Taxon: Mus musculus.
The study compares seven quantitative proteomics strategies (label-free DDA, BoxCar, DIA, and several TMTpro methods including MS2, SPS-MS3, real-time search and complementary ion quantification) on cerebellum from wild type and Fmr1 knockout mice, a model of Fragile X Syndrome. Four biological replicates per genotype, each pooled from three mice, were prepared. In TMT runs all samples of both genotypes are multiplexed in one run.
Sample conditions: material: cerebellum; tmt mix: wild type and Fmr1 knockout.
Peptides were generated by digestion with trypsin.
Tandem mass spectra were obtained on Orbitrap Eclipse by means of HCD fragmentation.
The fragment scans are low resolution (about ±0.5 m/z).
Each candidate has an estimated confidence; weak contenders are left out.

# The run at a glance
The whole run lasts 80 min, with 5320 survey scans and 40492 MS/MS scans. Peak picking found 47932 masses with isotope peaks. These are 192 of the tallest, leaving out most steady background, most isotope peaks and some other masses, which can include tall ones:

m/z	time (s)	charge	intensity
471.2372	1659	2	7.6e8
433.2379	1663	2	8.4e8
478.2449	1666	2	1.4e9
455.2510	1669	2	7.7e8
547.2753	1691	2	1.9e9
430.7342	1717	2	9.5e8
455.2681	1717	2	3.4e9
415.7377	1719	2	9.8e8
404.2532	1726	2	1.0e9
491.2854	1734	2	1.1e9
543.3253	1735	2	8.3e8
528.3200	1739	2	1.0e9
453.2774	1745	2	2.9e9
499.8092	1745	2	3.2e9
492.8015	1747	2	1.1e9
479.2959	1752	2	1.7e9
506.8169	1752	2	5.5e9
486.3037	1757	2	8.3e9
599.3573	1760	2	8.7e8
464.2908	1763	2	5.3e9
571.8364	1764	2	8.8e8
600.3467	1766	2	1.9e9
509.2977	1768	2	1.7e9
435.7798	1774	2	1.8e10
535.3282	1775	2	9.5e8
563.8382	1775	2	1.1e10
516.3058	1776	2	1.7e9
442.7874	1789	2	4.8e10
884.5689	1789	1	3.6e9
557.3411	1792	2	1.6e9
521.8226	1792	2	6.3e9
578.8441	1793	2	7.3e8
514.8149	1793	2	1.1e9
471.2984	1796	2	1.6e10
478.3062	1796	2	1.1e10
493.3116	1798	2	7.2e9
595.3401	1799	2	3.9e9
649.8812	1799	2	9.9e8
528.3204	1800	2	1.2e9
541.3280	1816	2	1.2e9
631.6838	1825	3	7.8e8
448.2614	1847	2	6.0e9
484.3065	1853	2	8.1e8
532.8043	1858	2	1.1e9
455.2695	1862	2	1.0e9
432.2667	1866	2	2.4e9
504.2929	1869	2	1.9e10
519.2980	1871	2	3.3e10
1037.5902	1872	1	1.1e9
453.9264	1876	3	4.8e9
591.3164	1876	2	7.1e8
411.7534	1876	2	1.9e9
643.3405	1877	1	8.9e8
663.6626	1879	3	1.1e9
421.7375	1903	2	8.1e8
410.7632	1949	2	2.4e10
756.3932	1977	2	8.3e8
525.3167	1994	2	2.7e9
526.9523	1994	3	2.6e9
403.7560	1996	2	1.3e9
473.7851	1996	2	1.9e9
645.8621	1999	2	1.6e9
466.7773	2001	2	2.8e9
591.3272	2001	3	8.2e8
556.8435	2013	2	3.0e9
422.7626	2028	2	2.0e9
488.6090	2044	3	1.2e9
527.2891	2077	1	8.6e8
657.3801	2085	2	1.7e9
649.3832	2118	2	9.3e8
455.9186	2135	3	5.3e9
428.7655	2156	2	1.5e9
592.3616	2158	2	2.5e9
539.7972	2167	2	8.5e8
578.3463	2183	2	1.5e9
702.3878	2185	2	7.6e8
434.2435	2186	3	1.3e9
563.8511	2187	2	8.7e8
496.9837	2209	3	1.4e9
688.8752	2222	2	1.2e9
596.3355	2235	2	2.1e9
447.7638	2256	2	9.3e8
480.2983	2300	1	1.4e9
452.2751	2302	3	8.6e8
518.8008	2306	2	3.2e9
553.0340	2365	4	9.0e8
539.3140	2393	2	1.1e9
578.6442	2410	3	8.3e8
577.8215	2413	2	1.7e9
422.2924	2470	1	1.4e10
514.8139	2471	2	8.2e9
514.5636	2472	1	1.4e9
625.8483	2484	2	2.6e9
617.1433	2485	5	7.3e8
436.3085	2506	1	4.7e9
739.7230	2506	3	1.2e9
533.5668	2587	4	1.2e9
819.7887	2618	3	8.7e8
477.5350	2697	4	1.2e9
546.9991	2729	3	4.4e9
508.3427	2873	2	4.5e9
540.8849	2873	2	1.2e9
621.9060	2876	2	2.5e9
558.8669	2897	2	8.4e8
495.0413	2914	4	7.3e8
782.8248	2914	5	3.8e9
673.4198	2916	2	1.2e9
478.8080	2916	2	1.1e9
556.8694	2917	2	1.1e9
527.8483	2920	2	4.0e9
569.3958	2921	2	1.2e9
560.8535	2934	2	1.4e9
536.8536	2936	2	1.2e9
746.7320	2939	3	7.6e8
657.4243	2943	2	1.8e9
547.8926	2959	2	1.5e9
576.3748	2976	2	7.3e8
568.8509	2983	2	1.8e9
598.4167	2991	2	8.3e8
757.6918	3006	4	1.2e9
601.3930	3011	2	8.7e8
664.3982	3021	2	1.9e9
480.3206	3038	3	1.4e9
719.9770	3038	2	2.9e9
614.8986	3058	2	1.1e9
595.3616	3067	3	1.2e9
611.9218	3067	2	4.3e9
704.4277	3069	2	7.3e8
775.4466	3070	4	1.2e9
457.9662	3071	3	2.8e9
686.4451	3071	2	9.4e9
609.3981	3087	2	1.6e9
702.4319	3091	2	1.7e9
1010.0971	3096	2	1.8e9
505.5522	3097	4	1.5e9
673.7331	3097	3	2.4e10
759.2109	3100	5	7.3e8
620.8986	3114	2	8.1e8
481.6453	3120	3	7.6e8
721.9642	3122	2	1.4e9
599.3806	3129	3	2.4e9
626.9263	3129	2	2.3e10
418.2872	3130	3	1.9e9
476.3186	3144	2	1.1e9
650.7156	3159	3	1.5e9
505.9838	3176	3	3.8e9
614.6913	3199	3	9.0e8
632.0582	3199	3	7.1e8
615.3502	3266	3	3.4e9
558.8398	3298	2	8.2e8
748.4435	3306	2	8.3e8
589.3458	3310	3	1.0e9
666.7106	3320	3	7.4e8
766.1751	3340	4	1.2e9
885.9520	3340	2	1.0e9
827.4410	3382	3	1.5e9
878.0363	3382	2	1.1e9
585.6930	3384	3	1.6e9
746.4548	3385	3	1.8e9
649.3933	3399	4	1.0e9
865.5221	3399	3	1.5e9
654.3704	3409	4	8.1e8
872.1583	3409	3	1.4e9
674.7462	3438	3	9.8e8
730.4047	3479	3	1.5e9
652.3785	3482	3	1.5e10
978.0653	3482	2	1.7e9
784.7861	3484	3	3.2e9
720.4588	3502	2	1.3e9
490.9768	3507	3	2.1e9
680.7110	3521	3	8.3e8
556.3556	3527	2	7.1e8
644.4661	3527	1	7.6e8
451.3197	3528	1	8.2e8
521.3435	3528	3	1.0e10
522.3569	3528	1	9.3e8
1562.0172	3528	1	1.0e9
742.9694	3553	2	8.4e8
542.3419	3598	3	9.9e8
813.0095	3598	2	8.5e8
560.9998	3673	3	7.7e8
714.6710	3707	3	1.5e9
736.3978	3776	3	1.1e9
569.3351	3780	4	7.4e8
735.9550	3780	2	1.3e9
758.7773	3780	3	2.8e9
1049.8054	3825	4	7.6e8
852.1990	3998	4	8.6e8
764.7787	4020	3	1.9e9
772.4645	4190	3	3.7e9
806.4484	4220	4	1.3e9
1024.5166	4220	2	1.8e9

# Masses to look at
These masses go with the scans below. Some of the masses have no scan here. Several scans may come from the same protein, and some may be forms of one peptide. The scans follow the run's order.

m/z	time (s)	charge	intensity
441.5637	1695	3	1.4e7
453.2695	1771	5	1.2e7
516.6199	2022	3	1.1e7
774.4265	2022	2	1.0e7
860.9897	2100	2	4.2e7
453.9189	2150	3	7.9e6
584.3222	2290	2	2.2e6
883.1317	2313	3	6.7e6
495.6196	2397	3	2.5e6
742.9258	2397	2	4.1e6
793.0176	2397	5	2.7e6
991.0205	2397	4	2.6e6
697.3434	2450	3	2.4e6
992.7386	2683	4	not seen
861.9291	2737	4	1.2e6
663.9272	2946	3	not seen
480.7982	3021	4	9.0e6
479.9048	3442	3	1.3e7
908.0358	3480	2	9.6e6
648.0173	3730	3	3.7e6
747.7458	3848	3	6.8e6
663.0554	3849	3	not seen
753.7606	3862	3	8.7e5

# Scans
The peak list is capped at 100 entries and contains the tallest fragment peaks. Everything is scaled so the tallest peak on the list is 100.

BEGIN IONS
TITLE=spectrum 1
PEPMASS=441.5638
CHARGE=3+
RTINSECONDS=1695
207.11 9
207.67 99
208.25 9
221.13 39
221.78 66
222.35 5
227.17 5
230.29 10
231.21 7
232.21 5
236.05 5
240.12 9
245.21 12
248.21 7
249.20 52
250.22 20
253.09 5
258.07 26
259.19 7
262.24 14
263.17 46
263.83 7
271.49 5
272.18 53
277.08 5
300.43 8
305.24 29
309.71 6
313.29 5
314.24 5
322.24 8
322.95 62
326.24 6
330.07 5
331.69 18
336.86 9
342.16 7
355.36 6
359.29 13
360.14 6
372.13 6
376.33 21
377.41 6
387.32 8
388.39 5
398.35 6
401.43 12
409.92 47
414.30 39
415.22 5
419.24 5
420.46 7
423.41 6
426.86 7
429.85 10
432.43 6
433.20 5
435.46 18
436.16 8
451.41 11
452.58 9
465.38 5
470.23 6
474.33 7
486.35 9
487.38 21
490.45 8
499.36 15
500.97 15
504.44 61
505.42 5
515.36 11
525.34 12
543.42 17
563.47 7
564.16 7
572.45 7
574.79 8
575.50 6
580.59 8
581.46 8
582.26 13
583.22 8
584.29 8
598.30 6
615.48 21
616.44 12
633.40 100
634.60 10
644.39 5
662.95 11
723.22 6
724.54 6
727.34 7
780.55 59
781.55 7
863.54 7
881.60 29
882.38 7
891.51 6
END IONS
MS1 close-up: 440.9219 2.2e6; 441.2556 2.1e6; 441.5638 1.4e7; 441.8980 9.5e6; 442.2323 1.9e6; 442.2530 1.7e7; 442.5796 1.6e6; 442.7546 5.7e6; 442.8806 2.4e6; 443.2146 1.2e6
Potential peptides:
1) [+304.2071]-HTFEQNSR, 0.99
From: Protein transport protein Sec16A (Sec16a, E9QAT4)
Annotation: 221.78 -> b1 2+ | 245.21 -> y2-NH3 | 262.24 -> y2 | 272.18 -> b2 2+ | 359.29 -> y3-NH3 | 376.33 -> y3 | 377.41 -> y3 13C | 401.43 -> b4-H2O 2+ | 414.30 -> a1 | 474.33 -> b5 2+ | 486.35 -> y4-H2O | 487.38 -> y4-NH3 | 504.44 -> y4 | 505.42 -> y4 13C | 515.36 -> a2 | 525.34 -> b2-H2O | 543.42 -> b2 | 633.40 -> y5 | 780.55 -> y6 | 781.55 -> y6 13C | 881.60 -> y7

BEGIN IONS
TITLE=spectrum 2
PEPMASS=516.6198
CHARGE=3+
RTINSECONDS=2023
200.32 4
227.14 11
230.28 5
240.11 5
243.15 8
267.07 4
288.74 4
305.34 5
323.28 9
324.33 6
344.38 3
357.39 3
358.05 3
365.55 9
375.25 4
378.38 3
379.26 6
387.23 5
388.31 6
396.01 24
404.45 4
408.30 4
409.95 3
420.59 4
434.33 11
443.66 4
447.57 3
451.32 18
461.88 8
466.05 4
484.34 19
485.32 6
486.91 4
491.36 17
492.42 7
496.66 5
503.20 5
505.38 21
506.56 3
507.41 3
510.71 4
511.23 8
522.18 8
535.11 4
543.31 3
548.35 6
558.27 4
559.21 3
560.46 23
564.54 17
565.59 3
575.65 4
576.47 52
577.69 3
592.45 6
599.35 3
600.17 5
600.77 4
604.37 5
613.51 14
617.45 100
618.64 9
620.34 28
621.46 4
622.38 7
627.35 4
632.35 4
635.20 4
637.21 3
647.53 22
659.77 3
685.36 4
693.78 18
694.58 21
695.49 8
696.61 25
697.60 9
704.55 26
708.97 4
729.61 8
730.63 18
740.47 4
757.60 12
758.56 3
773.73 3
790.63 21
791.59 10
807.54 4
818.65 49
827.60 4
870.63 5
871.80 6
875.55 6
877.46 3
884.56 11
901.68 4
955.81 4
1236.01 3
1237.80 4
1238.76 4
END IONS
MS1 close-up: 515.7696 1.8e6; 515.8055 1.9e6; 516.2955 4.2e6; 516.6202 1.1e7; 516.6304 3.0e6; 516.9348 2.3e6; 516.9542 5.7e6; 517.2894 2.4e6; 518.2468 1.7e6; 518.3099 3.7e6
Potential peptides:
1) [+304.2071]-EAAAGNIGGQTVR, 0.99
From: Multifunctional protein CAD (Cad, B2RQC6)
Annotation: 434.33 -> b1 | 451.32 -> y9 2+ | 486.91 -> y10 2+ | 505.38 -> b2 | 506.56 -> b2 13C | 560.46 -> y5 | 576.47 -> b3 | 617.45 -> y6 | 618.64 -> y6 13C | 647.53 -> b4 | 704.55 -> b5 | 730.63 -> y7 | 818.65 -> b6 | 884.56 -> y9-NH3 | 901.68 -> y9

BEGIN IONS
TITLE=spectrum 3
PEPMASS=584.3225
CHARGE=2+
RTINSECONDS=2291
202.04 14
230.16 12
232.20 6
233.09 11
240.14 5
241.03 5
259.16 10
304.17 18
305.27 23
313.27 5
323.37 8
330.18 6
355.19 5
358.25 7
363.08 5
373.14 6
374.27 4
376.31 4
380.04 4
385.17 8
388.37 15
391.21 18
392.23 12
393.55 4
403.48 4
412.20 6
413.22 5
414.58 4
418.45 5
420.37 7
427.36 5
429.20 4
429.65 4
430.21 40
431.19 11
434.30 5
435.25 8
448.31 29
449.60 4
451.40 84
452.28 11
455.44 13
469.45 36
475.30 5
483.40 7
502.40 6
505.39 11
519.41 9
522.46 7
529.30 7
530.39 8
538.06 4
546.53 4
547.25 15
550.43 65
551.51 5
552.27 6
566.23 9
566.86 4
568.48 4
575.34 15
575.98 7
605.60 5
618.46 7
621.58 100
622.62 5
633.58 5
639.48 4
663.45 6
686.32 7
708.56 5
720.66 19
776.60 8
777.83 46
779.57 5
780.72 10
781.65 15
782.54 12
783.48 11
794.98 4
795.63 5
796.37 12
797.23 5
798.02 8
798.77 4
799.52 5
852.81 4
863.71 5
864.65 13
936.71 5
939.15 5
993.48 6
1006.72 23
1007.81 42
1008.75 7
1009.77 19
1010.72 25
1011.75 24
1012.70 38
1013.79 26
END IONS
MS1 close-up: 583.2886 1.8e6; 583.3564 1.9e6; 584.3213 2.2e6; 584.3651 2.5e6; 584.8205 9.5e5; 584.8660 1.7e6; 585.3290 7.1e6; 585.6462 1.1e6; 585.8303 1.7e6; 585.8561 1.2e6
Potential peptides:
1) [+42.0106]-M[+15.9949]NSGVAVK[+304.2071], 0.75
From: Mutated in colorectal cancers (Mcc, G3UW40), if the peptide is right
Annotation: 304.17 -> b2 | 373.14 -> b3-H2O | 391.21 -> b3 | 430.21 -> b4-H2O | 448.31 -> b4 | 451.40 -> y1 | 452.28 -> y1 13C | 529.30 -> b5-H2O | 547.25 -> b5 | 550.43 -> y2 | 551.51 -> y2 13C | 575.34 -> precursor-H2O 2+ | 618.46 -> b6 | 621.58 -> y3 | 622.62 -> y3 13C | 720.66 -> y4 | 777.83 -> y5 | 864.65 -> y6

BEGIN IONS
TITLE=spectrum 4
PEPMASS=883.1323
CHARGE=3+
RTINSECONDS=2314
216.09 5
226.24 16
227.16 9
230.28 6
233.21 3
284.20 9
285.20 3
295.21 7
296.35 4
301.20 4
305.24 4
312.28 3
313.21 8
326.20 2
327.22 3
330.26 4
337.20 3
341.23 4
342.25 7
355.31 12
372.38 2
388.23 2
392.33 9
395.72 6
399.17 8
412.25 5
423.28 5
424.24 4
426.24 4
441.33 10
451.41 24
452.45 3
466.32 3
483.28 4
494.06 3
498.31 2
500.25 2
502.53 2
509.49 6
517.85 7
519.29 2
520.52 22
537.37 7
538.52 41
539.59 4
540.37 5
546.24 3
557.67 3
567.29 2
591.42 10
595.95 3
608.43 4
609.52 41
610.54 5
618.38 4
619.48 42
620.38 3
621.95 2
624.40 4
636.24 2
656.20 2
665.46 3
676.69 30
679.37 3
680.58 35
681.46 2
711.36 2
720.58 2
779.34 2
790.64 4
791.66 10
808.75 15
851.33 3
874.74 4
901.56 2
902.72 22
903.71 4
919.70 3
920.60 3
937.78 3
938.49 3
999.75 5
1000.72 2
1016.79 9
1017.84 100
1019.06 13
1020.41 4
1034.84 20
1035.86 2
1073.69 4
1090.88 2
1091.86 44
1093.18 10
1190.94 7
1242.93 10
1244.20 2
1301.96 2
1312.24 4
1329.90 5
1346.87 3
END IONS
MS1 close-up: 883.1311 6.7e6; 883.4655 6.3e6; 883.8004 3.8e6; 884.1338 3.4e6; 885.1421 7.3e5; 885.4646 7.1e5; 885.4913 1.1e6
Potential peptides:
1) [+304.2071]-SQVGPEDPQSQVGPEQAASK[+304.2071], 0.99
From: Opioid growth factor receptor (Ogfr, Q99PG2)
Annotation: 226.24 -> y1 2+ | 392.33 -> b1 | 451.41 -> y1 | 452.45 -> y1 13C | 502.53 -> b2-H2O | 520.52 -> b2 | 538.52 -> y2 | 539.59 -> y2 13C | 591.42 -> a3 or y3-H2O | 609.52 -> y3 | 610.54 -> y3 13C | 619.48 -> b3 | 620.38 -> b3 13C | 676.69 -> b4 | 680.58 -> y4 | 681.46 -> y4 13C | 790.64 -> y5-H2O | 791.66 -> y5-NH3 | 808.75 -> y5 | 902.72 -> b6 | 903.71 -> b6 13C | 919.70 -> y6-H2O | 937.78 -> y6 | 999.75 -> b7-H2O | 1016.79 -> y7-H2O | 1017.84 -> b7 | 1034.84 -> y7 | 1035.86 -> y7 13C | 1091.86 -> y8 | 1190.94 -> y9 | 1242.93 -> b9 | 1329.90 -> b10

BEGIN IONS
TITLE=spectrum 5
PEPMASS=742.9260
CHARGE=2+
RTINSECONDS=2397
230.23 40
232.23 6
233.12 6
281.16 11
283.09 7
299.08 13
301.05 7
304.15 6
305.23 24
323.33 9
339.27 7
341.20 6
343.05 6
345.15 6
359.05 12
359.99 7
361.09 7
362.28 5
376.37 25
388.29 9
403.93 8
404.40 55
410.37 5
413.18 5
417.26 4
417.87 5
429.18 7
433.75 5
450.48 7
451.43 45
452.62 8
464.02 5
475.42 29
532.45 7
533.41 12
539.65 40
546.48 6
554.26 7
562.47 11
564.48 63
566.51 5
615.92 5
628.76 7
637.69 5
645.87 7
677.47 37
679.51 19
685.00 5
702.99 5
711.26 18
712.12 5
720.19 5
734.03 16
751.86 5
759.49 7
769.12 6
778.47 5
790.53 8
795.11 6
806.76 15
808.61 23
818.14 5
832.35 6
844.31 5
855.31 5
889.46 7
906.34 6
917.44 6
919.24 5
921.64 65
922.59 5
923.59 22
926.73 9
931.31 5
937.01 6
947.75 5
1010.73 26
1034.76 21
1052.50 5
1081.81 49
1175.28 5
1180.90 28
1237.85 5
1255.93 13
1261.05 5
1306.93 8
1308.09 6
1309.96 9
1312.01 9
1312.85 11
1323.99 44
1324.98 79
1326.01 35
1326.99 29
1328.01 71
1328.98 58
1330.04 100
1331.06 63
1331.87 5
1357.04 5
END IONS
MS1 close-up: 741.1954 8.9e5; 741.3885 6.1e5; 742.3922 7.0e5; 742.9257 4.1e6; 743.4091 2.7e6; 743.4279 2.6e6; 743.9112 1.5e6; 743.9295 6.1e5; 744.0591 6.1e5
Potential peptides:
1) [+304.2071]-VASDEDLK[+304.2071], 0.98
From: Sorting nexin-32 (Snx32, Q80ZJ7)
Annotation: 376.37 -> a1 | 404.40 -> b1 | 451.43 -> y1 | 452.62 -> y1 13C | 475.42 -> b2 | 546.48 -> y2-H2O | 562.47 -> b3 | 564.48 -> y2 | 677.47 -> b4 | 679.51 -> y3 | 734.03 -> precursor-H2O 2+ | 790.53 -> y4-H2O | 808.61 -> y4 | 921.64 -> b6 | 922.59 -> b6 13C | 923.59 -> y5 | 1010.73 -> y6 | 1034.76 -> b7 | 1081.81 -> y7

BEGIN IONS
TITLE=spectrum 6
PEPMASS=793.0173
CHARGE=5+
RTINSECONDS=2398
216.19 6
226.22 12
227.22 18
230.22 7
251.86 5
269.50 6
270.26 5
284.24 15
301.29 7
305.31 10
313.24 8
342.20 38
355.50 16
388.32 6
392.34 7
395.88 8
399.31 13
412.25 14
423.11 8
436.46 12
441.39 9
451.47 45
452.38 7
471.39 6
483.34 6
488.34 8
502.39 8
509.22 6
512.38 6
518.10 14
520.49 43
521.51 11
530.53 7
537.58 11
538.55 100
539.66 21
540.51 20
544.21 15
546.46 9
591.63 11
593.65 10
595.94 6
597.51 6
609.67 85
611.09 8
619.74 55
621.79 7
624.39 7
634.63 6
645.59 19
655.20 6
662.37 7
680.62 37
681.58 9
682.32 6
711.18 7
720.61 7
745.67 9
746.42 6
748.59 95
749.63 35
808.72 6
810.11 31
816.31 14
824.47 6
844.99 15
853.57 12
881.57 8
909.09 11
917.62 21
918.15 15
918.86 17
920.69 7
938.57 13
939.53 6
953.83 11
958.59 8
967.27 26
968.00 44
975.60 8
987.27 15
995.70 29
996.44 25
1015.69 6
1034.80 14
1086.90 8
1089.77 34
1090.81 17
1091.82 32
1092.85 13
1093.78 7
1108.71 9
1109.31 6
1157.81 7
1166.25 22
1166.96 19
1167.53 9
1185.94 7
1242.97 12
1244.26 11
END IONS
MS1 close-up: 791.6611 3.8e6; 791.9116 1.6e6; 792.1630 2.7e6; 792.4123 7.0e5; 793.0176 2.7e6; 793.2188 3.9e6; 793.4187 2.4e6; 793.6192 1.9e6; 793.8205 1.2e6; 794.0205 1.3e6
Against scan 4, this peptide measures about 1313.68 Da heavier. Recurring here: scan 4's b3, y1, y2, y3, y4, y5, y7 and y8.
Potential peptides:
1) [+304.2071]-SQVEPEDPK[+304.2071]SQVGPEDPQSQVGPEQAASK[+304.2071], 0.99
From: Opioid growth factor receptor (Ogfr, Q99PG2)
Annotation: 392.34 -> b1 | 451.47 -> y1 | 452.38 -> y1 13C | 502.39 -> b2-H2O | 518.10 -> y7 2+ | 520.49 -> b2 | 538.55 -> y2 | 539.66 -> y2 13C | 546.46 -> y8 2+ | 591.63 -> a3 or y3-H2O | 609.67 -> y3 | 619.74 -> b3 | 680.62 -> y4 | 681.58 -> y4 13C | 720.61 -> a4 | 748.59 -> b4 | 749.63 -> b4 13C | 808.72 -> y5 | 810.11 -> b9 2+ | 816.31 -> y13 2+ | 853.57 -> b10 2+ | 917.62 -> b11 2+ | 920.69 -> y6-NH3 | 967.27 -> b12 2+ | 995.70 -> b13 2+ | 1034.80 -> y7 | 1089.77 -> b7 | 1090.81 -> b7 13C | 1091.82 -> y8 | 1092.85 -> y8 13C | 1108.71 -> b15 2+ | 1166.25 -> b16 2+

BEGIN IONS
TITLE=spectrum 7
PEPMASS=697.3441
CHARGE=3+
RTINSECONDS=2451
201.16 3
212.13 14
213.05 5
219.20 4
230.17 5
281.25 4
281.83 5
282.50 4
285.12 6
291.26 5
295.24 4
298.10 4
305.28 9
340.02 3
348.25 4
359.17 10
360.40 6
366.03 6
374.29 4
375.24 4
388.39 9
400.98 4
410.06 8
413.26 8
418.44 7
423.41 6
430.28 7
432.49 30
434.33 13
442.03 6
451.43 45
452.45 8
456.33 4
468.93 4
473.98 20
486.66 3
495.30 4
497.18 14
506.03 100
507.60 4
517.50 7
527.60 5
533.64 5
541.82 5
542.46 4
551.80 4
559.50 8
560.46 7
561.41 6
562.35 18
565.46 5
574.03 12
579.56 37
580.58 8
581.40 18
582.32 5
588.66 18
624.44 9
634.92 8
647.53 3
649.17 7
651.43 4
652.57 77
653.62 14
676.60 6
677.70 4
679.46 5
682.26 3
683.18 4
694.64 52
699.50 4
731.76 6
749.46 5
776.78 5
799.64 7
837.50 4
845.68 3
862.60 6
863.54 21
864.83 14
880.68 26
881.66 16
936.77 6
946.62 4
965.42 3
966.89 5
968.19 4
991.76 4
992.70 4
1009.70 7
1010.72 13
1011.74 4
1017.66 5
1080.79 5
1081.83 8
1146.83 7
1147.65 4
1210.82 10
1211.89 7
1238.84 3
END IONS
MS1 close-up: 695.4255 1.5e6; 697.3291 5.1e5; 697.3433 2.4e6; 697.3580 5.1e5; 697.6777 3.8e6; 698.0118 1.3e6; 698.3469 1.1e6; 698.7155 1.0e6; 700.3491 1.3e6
Potential peptides:
1) [+304.2071]-EM[+15.9949]APNM[+15.9949]AEWDQK[+304.2071], 0.99
From: Isobutyryl-CoA dehydrogenase, mitochondrial (Acad8, Q9D7B6)
Annotation: 432.49 -> b5 2+ | 434.33 -> b1 | 451.43 -> y1 | 452.45 -> y1 13C | 497.18 -> b6-H2O 2+ | 506.03 -> b6 2+ | 579.56 -> y2 | 580.58 -> y2 13C | 581.40 -> b2 | 582.32 -> b2 13C | 624.44 -> a3 | 652.57 -> b3 | 653.62 -> b3 13C | 676.60 -> y3-H2O | 694.64 -> y3 | 749.46 -> b4 | 863.54 -> b5 | 880.68 -> y4 | 881.66 -> y4 13C | 1009.70 -> y5 | 1010.72 -> b6 | 1011.74 -> b6 13C | 1080.79 -> y6 | 1210.82 -> b8 | 1211.89 -> b8 13C

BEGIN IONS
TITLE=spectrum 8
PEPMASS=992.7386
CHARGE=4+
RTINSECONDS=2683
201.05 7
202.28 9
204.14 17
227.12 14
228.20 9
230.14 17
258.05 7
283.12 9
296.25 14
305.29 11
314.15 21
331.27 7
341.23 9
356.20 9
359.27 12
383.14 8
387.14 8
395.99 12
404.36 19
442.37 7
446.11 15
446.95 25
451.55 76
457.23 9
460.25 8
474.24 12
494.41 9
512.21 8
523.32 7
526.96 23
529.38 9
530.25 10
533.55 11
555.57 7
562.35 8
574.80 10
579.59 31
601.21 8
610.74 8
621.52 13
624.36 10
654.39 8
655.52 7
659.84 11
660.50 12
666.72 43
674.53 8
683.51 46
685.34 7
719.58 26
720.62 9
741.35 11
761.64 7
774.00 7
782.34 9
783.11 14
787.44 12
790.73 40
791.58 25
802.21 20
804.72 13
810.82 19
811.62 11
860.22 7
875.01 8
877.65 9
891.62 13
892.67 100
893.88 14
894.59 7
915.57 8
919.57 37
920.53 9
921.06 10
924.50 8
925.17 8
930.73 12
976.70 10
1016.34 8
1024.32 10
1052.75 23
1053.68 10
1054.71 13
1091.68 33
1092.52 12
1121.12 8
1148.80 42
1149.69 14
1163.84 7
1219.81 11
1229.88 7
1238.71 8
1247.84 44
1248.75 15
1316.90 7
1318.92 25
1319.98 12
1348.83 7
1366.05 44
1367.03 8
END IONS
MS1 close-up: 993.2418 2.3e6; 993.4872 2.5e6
Potential peptides:
1) [+304.2071]-VEEGAEGDGVASNTQVQASALSPTPSEC[+57.0215]PESQK[+304.2071], 0.99
From: Opioid growth factor receptor (Ogfr, Q99PG2)
Annotation: 446.95 -> y5 2+ | 451.55 -> y1 | 526.96 -> y6 2+ | 533.55 -> b2 | 579.59 -> y2 | 666.72 -> y3 | 683.51 -> y9 2+ | 719.58 -> b4 | 720.62 -> b4 13C | 790.73 -> b5 | 791.58 -> b5 13C | 892.67 -> y5 | 915.57 -> b16-H2O 2+ | 919.57 -> b6 | 920.53 -> b6 13C | 976.70 -> b7 | 1024.32 -> b18 2+ | 1052.75 -> y6 | 1053.68 -> y6 13C | 1091.68 -> b8 | 1092.52 -> b8 13C | 1148.80 -> b9 | 1149.69 -> b9 13C | 1163.84 -> y7-H2O | 1219.81 -> a10 | 1229.88 -> b10-H2O | 1247.84 -> b10 | 1248.75 -> b10 13C | 1316.90 -> y22-H2O 2+ | 1318.92 -> b11 | 1319.98 -> b11 13C | 1348.83 -> y9-NH3 | 1366.05 -> y9 | 1367.03 -> y9 13C

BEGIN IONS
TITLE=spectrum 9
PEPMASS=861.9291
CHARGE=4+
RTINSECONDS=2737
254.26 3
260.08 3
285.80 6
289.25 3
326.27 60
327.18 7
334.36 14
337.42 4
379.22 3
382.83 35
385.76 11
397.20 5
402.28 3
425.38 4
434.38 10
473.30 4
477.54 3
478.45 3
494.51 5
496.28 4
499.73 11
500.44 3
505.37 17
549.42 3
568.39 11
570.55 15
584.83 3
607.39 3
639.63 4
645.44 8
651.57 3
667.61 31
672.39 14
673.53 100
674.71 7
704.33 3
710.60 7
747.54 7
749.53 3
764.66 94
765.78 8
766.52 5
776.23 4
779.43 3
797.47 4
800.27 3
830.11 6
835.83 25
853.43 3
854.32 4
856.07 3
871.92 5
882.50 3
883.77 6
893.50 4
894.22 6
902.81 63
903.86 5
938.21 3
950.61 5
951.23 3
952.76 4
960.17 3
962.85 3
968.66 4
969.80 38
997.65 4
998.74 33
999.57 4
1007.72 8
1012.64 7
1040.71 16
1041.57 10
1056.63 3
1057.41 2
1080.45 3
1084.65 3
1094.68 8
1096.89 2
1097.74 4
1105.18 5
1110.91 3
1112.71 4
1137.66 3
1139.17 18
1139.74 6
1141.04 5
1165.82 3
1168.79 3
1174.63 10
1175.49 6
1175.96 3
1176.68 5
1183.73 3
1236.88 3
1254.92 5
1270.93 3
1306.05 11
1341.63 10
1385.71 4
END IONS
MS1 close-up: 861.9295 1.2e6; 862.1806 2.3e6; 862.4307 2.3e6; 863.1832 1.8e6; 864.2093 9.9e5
Potential peptides:
1) [+304.2071]-EAPAPLDVAGGEDDPRAGADAASGDAPPPALGGR, 0.99
From: Inactive phospholipase C-like protein 1 (Plcl1, Q3USB7)
Annotation: 289.25 -> y3 | 334.36 -> y7 2+ | 382.83 -> y8 2+ | 434.38 -> b1 | 477.54 -> a2 | 505.37 -> b2 | 570.55 -> y6 | 667.61 -> y7 | 673.53 -> b4 | 674.71 -> b4 13C | 764.66 -> y8 | 765.78 -> y8 13C | 776.23 -> y18 2+ | 835.83 -> y9 | 883.77 -> b6 | 902.81 -> y20 2+ | 950.61 -> y10 | 960.17 -> y21 2+ | 998.74 -> b7 | 999.57 -> b7 13C | 1007.72 -> y11 | 1094.68 -> y12 | 1097.74 -> b8 | 1105.18 -> b20 2+ | 1139.17 -> y25 2+ | 1165.82 -> y13 | 1168.79 -> b9 | 1174.63 -> y26 2+ | 1236.88 -> y14 | 1306.05 -> b25 2+ | 1341.63 -> b26 2+

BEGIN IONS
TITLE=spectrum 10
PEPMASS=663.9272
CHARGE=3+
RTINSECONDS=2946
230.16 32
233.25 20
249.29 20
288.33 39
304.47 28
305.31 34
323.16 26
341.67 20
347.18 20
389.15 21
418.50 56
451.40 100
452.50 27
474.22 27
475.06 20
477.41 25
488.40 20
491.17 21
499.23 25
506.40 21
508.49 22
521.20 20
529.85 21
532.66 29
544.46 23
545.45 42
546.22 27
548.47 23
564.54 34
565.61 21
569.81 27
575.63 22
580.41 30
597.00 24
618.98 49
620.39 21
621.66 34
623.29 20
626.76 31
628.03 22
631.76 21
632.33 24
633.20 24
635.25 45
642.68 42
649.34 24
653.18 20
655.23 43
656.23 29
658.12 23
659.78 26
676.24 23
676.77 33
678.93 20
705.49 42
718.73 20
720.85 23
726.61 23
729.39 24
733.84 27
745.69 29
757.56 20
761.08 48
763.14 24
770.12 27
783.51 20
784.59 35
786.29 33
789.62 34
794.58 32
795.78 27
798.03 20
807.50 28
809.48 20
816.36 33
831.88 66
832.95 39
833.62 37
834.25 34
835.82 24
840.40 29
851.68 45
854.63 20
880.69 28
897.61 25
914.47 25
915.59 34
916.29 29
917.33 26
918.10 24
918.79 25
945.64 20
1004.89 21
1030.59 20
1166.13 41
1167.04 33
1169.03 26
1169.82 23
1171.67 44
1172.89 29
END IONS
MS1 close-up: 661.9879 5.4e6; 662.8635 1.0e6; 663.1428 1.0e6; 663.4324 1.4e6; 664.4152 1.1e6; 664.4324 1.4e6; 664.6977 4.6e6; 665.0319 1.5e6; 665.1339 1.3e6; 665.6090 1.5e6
Potential peptides: unknown

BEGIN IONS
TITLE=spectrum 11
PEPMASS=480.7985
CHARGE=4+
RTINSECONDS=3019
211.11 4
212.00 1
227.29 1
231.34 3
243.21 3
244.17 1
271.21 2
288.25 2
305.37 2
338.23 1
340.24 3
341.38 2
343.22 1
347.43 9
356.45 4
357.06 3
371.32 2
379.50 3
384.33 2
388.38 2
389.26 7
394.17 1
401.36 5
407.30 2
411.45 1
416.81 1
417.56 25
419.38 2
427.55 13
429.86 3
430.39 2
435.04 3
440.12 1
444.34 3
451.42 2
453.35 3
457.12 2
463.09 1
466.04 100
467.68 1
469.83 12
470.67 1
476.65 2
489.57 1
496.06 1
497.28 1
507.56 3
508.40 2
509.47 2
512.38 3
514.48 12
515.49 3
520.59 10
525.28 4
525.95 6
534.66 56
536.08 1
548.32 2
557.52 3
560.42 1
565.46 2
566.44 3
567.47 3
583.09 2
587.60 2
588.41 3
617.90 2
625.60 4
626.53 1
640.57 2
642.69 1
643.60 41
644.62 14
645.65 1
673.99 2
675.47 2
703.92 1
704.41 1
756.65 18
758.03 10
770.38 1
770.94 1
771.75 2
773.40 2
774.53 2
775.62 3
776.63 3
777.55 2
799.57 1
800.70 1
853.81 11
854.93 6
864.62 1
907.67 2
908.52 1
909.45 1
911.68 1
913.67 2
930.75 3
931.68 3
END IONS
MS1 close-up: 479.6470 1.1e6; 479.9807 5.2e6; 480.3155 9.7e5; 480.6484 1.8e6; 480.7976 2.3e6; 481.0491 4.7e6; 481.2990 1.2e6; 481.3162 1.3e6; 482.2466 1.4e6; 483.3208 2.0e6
Potential peptides:
1) [+304.2071]-RLLAGDHPIELLLR, 0.99
From: SPARC-like protein 1 (Sparcl1, P70663)
Annotation: 401.36 -> y3 | 427.55 -> y7 2+ | 466.04 -> b6 2+ | 469.83 -> b10 3+ | 514.48 -> y4 | 515.49 -> y4 13C | 534.66 -> b7 2+ | 557.52 -> b2-NH3 | 625.60 -> y5-H2O | 626.53 -> y5-H2O 13C | 643.60 -> y5 | 644.62 -> y5 13C | 756.65 -> y6 | 853.81 -> y7 | 854.93 -> y7 13C | 913.67 -> b6-NH3 | 930.75 -> b6

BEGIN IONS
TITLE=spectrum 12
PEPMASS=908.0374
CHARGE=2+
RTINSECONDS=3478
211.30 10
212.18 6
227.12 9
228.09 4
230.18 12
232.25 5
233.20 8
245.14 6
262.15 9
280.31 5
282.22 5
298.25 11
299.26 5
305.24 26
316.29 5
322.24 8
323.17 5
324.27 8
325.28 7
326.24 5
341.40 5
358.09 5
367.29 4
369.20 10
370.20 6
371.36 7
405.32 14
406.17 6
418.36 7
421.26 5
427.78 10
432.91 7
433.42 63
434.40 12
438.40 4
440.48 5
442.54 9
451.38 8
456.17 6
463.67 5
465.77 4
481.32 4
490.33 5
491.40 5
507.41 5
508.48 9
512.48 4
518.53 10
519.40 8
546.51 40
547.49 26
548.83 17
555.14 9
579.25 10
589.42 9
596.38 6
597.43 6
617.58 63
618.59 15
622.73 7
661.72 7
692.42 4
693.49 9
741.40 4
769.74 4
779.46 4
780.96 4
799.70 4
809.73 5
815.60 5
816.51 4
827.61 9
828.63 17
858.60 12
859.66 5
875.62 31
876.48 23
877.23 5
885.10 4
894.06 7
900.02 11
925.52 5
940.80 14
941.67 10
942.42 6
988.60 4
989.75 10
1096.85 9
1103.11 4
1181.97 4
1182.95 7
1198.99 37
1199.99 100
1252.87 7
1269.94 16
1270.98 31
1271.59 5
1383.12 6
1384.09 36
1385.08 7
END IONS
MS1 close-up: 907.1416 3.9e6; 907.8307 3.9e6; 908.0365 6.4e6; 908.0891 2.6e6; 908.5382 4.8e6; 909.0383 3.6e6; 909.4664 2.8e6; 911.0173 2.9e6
Potential peptides:
1) [+304.2071]-QLAPLLPSLASSASR, 0.99
From: Heterogeneous nuclear ribonucleoprotein D-like (Hnrnpdl, D3YTQ3)
Annotation: 316.29 -> y3-NH3 | 405.32 -> a1 | 433.42 -> b1 | 434.40 -> b1 13C | 438.40 -> y9 2+ | 490.33 -> y5-NH3 | 507.41 -> y5 | 518.53 -> a2 | 546.51 -> b2 | 589.42 -> a3 | 617.58 -> b3 | 618.59 -> b3 13C | 799.70 -> a5 | 809.73 -> b5-H2O | 827.61 -> b5 | 858.60 -> y9-NH3 | 859.66 -> y9-NH3 13C | 875.62 -> y9 | 876.48 -> y9 13C | 900.02 -> precursor-NH3 2+ | 940.80 -> b6 | 941.67 -> b6 13C | 988.60 -> y10 | 1096.85 -> a8 | 1198.99 -> y12 | 1252.87 -> y13-NH3 | 1269.94 -> y13

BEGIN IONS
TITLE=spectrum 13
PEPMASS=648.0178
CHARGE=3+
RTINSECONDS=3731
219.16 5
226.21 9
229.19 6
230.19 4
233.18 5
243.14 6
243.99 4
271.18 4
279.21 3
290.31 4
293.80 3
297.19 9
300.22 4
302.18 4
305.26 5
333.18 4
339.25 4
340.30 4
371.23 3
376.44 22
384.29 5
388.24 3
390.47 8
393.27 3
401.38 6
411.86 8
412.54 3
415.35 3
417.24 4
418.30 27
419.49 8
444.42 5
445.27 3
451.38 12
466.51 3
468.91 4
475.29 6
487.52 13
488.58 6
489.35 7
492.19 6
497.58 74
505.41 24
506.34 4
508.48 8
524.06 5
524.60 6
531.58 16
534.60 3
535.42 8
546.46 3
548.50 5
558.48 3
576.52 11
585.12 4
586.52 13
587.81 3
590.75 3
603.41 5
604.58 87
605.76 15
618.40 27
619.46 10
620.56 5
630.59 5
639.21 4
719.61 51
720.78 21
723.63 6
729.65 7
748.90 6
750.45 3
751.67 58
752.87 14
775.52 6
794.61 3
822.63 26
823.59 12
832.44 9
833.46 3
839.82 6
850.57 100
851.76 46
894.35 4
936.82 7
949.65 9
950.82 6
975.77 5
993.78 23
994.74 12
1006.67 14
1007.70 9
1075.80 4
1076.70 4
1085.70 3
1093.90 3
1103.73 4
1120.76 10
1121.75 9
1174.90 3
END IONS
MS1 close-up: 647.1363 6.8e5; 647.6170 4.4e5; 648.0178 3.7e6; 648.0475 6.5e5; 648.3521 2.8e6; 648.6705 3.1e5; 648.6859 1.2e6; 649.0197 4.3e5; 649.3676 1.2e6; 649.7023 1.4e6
Potential peptides:
1) [+304.2071]-LSVFANGVMTSIQDR, 0.99
From: ADP-ribosylation factor GTPase-activating protein 3 (Arfgap3, Q9D8S3)
Annotation: 290.31 -> y2 | 376.44 -> b4 2+ | 390.47 -> a1 | 418.30 -> y3 | 419.49 -> y3 13C | 487.52 -> b2-H2O | 497.58 -> b7 2+ | 505.41 -> b2 | 506.34 -> b2 13C | 531.58 -> y4 | 576.52 -> a3 | 586.52 -> b3-H2O | 604.58 -> b3 | 605.76 -> b3 13C | 618.40 -> y5 | 619.46 -> y5 13C | 719.61 -> y6 or y13 2+ | 751.67 -> b4 | 822.63 -> b5 | 823.59 -> b5 13C | 850.57 -> y7 | 851.76 -> y7 13C | 936.82 -> b6 | 949.65 -> y8 | 950.82 -> y8 13C | 993.78 -> b7 | 994.74 -> b7 13C | 1006.67 -> y9 | 1007.70 -> y9 13C | 1120.76 -> y10 | 1121.75 -> y10 13C

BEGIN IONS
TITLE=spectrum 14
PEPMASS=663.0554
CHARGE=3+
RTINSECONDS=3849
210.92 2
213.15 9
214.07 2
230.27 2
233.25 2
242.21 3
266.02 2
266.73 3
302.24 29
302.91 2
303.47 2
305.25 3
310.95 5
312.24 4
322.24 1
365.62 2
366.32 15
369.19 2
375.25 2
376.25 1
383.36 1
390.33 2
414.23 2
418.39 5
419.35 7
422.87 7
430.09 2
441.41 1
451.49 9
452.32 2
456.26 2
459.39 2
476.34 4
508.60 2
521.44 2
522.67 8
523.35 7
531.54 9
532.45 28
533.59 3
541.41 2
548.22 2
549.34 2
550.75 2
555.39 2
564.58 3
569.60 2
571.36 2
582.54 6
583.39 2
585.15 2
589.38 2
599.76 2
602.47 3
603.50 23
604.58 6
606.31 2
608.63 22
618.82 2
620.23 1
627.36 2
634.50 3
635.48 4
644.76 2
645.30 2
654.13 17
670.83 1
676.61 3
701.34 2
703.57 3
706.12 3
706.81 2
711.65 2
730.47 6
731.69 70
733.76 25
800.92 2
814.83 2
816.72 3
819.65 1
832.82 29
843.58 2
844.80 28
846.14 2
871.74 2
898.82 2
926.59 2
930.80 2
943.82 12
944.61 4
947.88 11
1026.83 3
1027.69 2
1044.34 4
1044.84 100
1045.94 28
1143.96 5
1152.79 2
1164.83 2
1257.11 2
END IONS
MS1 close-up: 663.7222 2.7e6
Potential peptides:
1) [+304.2071]-NLAQLVPDVGSITSLR, 0.99
From: Intraflagellar transport protein 140 homolog (Ift140, E9PY46)
Annotation: 419.35 -> b1 | 532.45 -> b2 | 533.59 -> b2 13C | 603.50 -> b3 | 604.58 -> b3 13C | 676.61 -> y6 | 731.69 -> b4 | 733.76 -> y7 | 832.82 -> y8 | 844.80 -> b5 | 943.82 -> b6 | 947.88 -> y9 | 1044.84 -> y10 | 1045.94 -> y10 13C | 1143.96 -> y11 | 1257.11 -> y12

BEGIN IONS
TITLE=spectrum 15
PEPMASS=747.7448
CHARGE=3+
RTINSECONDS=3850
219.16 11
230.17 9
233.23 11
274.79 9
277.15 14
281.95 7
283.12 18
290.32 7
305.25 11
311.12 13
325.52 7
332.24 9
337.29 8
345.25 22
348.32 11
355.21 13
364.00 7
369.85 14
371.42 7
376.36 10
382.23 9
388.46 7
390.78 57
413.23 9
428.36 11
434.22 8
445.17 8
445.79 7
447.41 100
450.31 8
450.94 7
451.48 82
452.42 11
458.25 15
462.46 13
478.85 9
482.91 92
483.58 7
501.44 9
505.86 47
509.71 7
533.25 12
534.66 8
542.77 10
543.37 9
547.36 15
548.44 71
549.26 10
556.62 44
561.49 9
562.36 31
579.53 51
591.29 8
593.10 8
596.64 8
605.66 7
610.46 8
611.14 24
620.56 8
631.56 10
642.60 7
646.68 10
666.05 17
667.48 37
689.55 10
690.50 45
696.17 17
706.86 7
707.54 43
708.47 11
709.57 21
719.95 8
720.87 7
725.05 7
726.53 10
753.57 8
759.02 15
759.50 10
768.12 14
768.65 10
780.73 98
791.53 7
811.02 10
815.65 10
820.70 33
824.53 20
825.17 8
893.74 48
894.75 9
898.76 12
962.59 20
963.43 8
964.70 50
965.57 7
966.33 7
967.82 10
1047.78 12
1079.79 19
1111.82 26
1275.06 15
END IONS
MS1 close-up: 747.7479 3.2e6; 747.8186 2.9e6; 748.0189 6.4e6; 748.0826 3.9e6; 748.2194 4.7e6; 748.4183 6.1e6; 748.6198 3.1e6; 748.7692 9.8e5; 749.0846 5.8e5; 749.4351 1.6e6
Potential peptides:
1) [+304.2071]-EQFALAM[+15.9949]YFIQQK[+304.2071], 0.99
From: Epidermal growth factor receptor substrate 15-like 1 (Eps15l1, Q60902)
Annotation: 290.32 -> y2 2+ | 447.41 -> b5 2+ | 451.48 -> y1 | 452.42 -> y1 13C | 482.91 -> b6 2+ | 556.62 -> b7 2+ | 561.49 -> y2-H2O | 562.36 -> b2 | 579.53 -> y2 | 689.55 -> y3-H2O | 707.54 -> y3 | 708.47 -> y3 13C | 709.57 -> b3 | 768.12 -> b10 2+ | 820.70 -> y4 | 893.74 -> b5 | 894.75 -> b5 13C | 964.70 -> b6 | 965.57 -> b6 13C | 967.82 -> y5 | 1111.82 -> b7

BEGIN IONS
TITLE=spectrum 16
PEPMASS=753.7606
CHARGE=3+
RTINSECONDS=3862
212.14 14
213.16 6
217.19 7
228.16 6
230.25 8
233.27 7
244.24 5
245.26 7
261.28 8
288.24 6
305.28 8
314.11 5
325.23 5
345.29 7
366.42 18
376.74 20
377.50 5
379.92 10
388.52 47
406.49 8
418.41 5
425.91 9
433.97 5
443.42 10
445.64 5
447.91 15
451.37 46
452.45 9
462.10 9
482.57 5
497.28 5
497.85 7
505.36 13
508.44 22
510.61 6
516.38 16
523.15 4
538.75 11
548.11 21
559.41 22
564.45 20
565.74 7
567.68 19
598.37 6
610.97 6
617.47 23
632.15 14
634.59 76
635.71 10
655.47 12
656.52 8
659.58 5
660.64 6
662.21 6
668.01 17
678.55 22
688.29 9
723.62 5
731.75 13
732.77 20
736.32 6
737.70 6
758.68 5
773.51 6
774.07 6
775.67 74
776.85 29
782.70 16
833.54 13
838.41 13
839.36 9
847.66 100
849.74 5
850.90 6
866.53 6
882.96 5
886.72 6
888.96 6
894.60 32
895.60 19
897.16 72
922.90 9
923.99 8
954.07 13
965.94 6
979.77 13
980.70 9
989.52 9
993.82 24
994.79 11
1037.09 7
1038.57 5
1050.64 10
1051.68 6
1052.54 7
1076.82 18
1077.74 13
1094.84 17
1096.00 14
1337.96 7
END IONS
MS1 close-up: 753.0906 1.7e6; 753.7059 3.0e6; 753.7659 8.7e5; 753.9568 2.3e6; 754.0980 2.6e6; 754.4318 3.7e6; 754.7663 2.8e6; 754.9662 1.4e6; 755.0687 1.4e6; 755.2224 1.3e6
Potential peptides:
1) [+304.2071]-TVEPYVTWGFPNLK[+304.2071], 0.99
From: Large ribosomal subunit protein uL30-like 1 (Rpl7l1, Q9D8M4)
Annotation: 388.52 -> y4 2+ | 406.49 -> b1 | 451.37 -> y1 | 452.45 -> y1 13C | 462.10 -> y5 2+ | 505.36 -> b2 | 548.11 -> b7 2+ | 564.45 -> y2 | 632.15 -> b8-H2O 2+ | 634.59 -> b3 | 635.71 -> b3 13C | 678.55 -> y3 | 758.68 -> y4-NH3 | 775.67 -> y4 | 776.85 -> y4 13C | 782.70 -> b11-H2O 2+ | 894.60 -> b5 | 895.60 -> b5 13C | 922.90 -> y5 | 979.77 -> y6 | 980.70 -> y6 13C | 993.82 -> b6 | 994.79 -> b6 13C | 1094.84 -> b7 | 1096.00 -> b7 13C | 1337.96 -> b9

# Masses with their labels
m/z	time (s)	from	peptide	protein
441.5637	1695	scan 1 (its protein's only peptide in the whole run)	[+304.2071]-HTFEQNSR	Sec16a (rests on one peptide)
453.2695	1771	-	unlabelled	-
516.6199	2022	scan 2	[+304.2071]-EAAAGNIGGQTVR	Cad
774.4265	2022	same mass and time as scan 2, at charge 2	[+304.2071]-EAAAGNIGGQTVR	Cad
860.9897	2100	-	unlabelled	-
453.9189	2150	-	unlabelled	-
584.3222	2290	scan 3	[+42.0106]-M[+15.9949]NSGVAVK[+304.2071] (uncertain)	Mcc, if the peptide is right
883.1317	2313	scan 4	[+304.2071]-SQVGPEDPQSQVGPEQAASK[+304.2071]	Ogfr
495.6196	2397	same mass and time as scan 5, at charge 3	[+304.2071]-VASDEDLK[+304.2071]	Snx32
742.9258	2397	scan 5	[+304.2071]-VASDEDLK[+304.2071]	Snx32
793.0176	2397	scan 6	[+304.2071]-SQVEPEDPK[+304.2071]SQVGPEDPQSQVGPEQAASK[+304.2071]	Ogfr
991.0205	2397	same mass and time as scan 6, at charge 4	[+304.2071]-SQVEPEDPK[+304.2071]SQVGPEDPQSQVGPEQAASK[+304.2071]	Ogfr
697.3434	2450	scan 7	[+304.2071]-EM[+15.9949]APNM[+15.9949]AEWDQK[+304.2071]	Acad8
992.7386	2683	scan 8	[+304.2071]-VEEGAEGDGVASNTQVQASALSPTPSEC[+57.0215]PESQK[+304.2071]	Ogfr
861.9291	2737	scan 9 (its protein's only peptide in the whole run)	[+304.2071]-EAPAPLDVAGGEDDPRAGADAASGDAPPPALGGR	Plcl1 (rests on one peptide)
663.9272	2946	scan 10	unlabelled	-
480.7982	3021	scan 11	[+304.2071]-RLLAGDHPIELLLR	Sparcl1
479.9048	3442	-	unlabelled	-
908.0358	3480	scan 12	[+304.2071]-QLAPLLPSLASSASR	Hnrnpdl
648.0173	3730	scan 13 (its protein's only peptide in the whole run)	[+304.2071]-LSVFANGVMTSIQDR	Arfgap3 (rests on one peptide)
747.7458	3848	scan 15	[+304.2071]-EQFALAM[+15.9949]YFIQQK[+304.2071]	Eps15l1
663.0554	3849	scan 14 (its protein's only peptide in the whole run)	[+304.2071]-NLAQLVPDVGSITSLR	Ift140 (rests on one peptide)
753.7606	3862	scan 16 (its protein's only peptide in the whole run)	[+304.2071]-TVEPYVTWGFPNLK[+304.2071]	Rpl7l1 (rests on one peptide)

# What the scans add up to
- Scans 4, 6 and 8: 3 peptides of Opioid growth factor receptor (Ogfr, Q99PG2). These scans cover residues 431-463 and 572-600 of its 633 residues.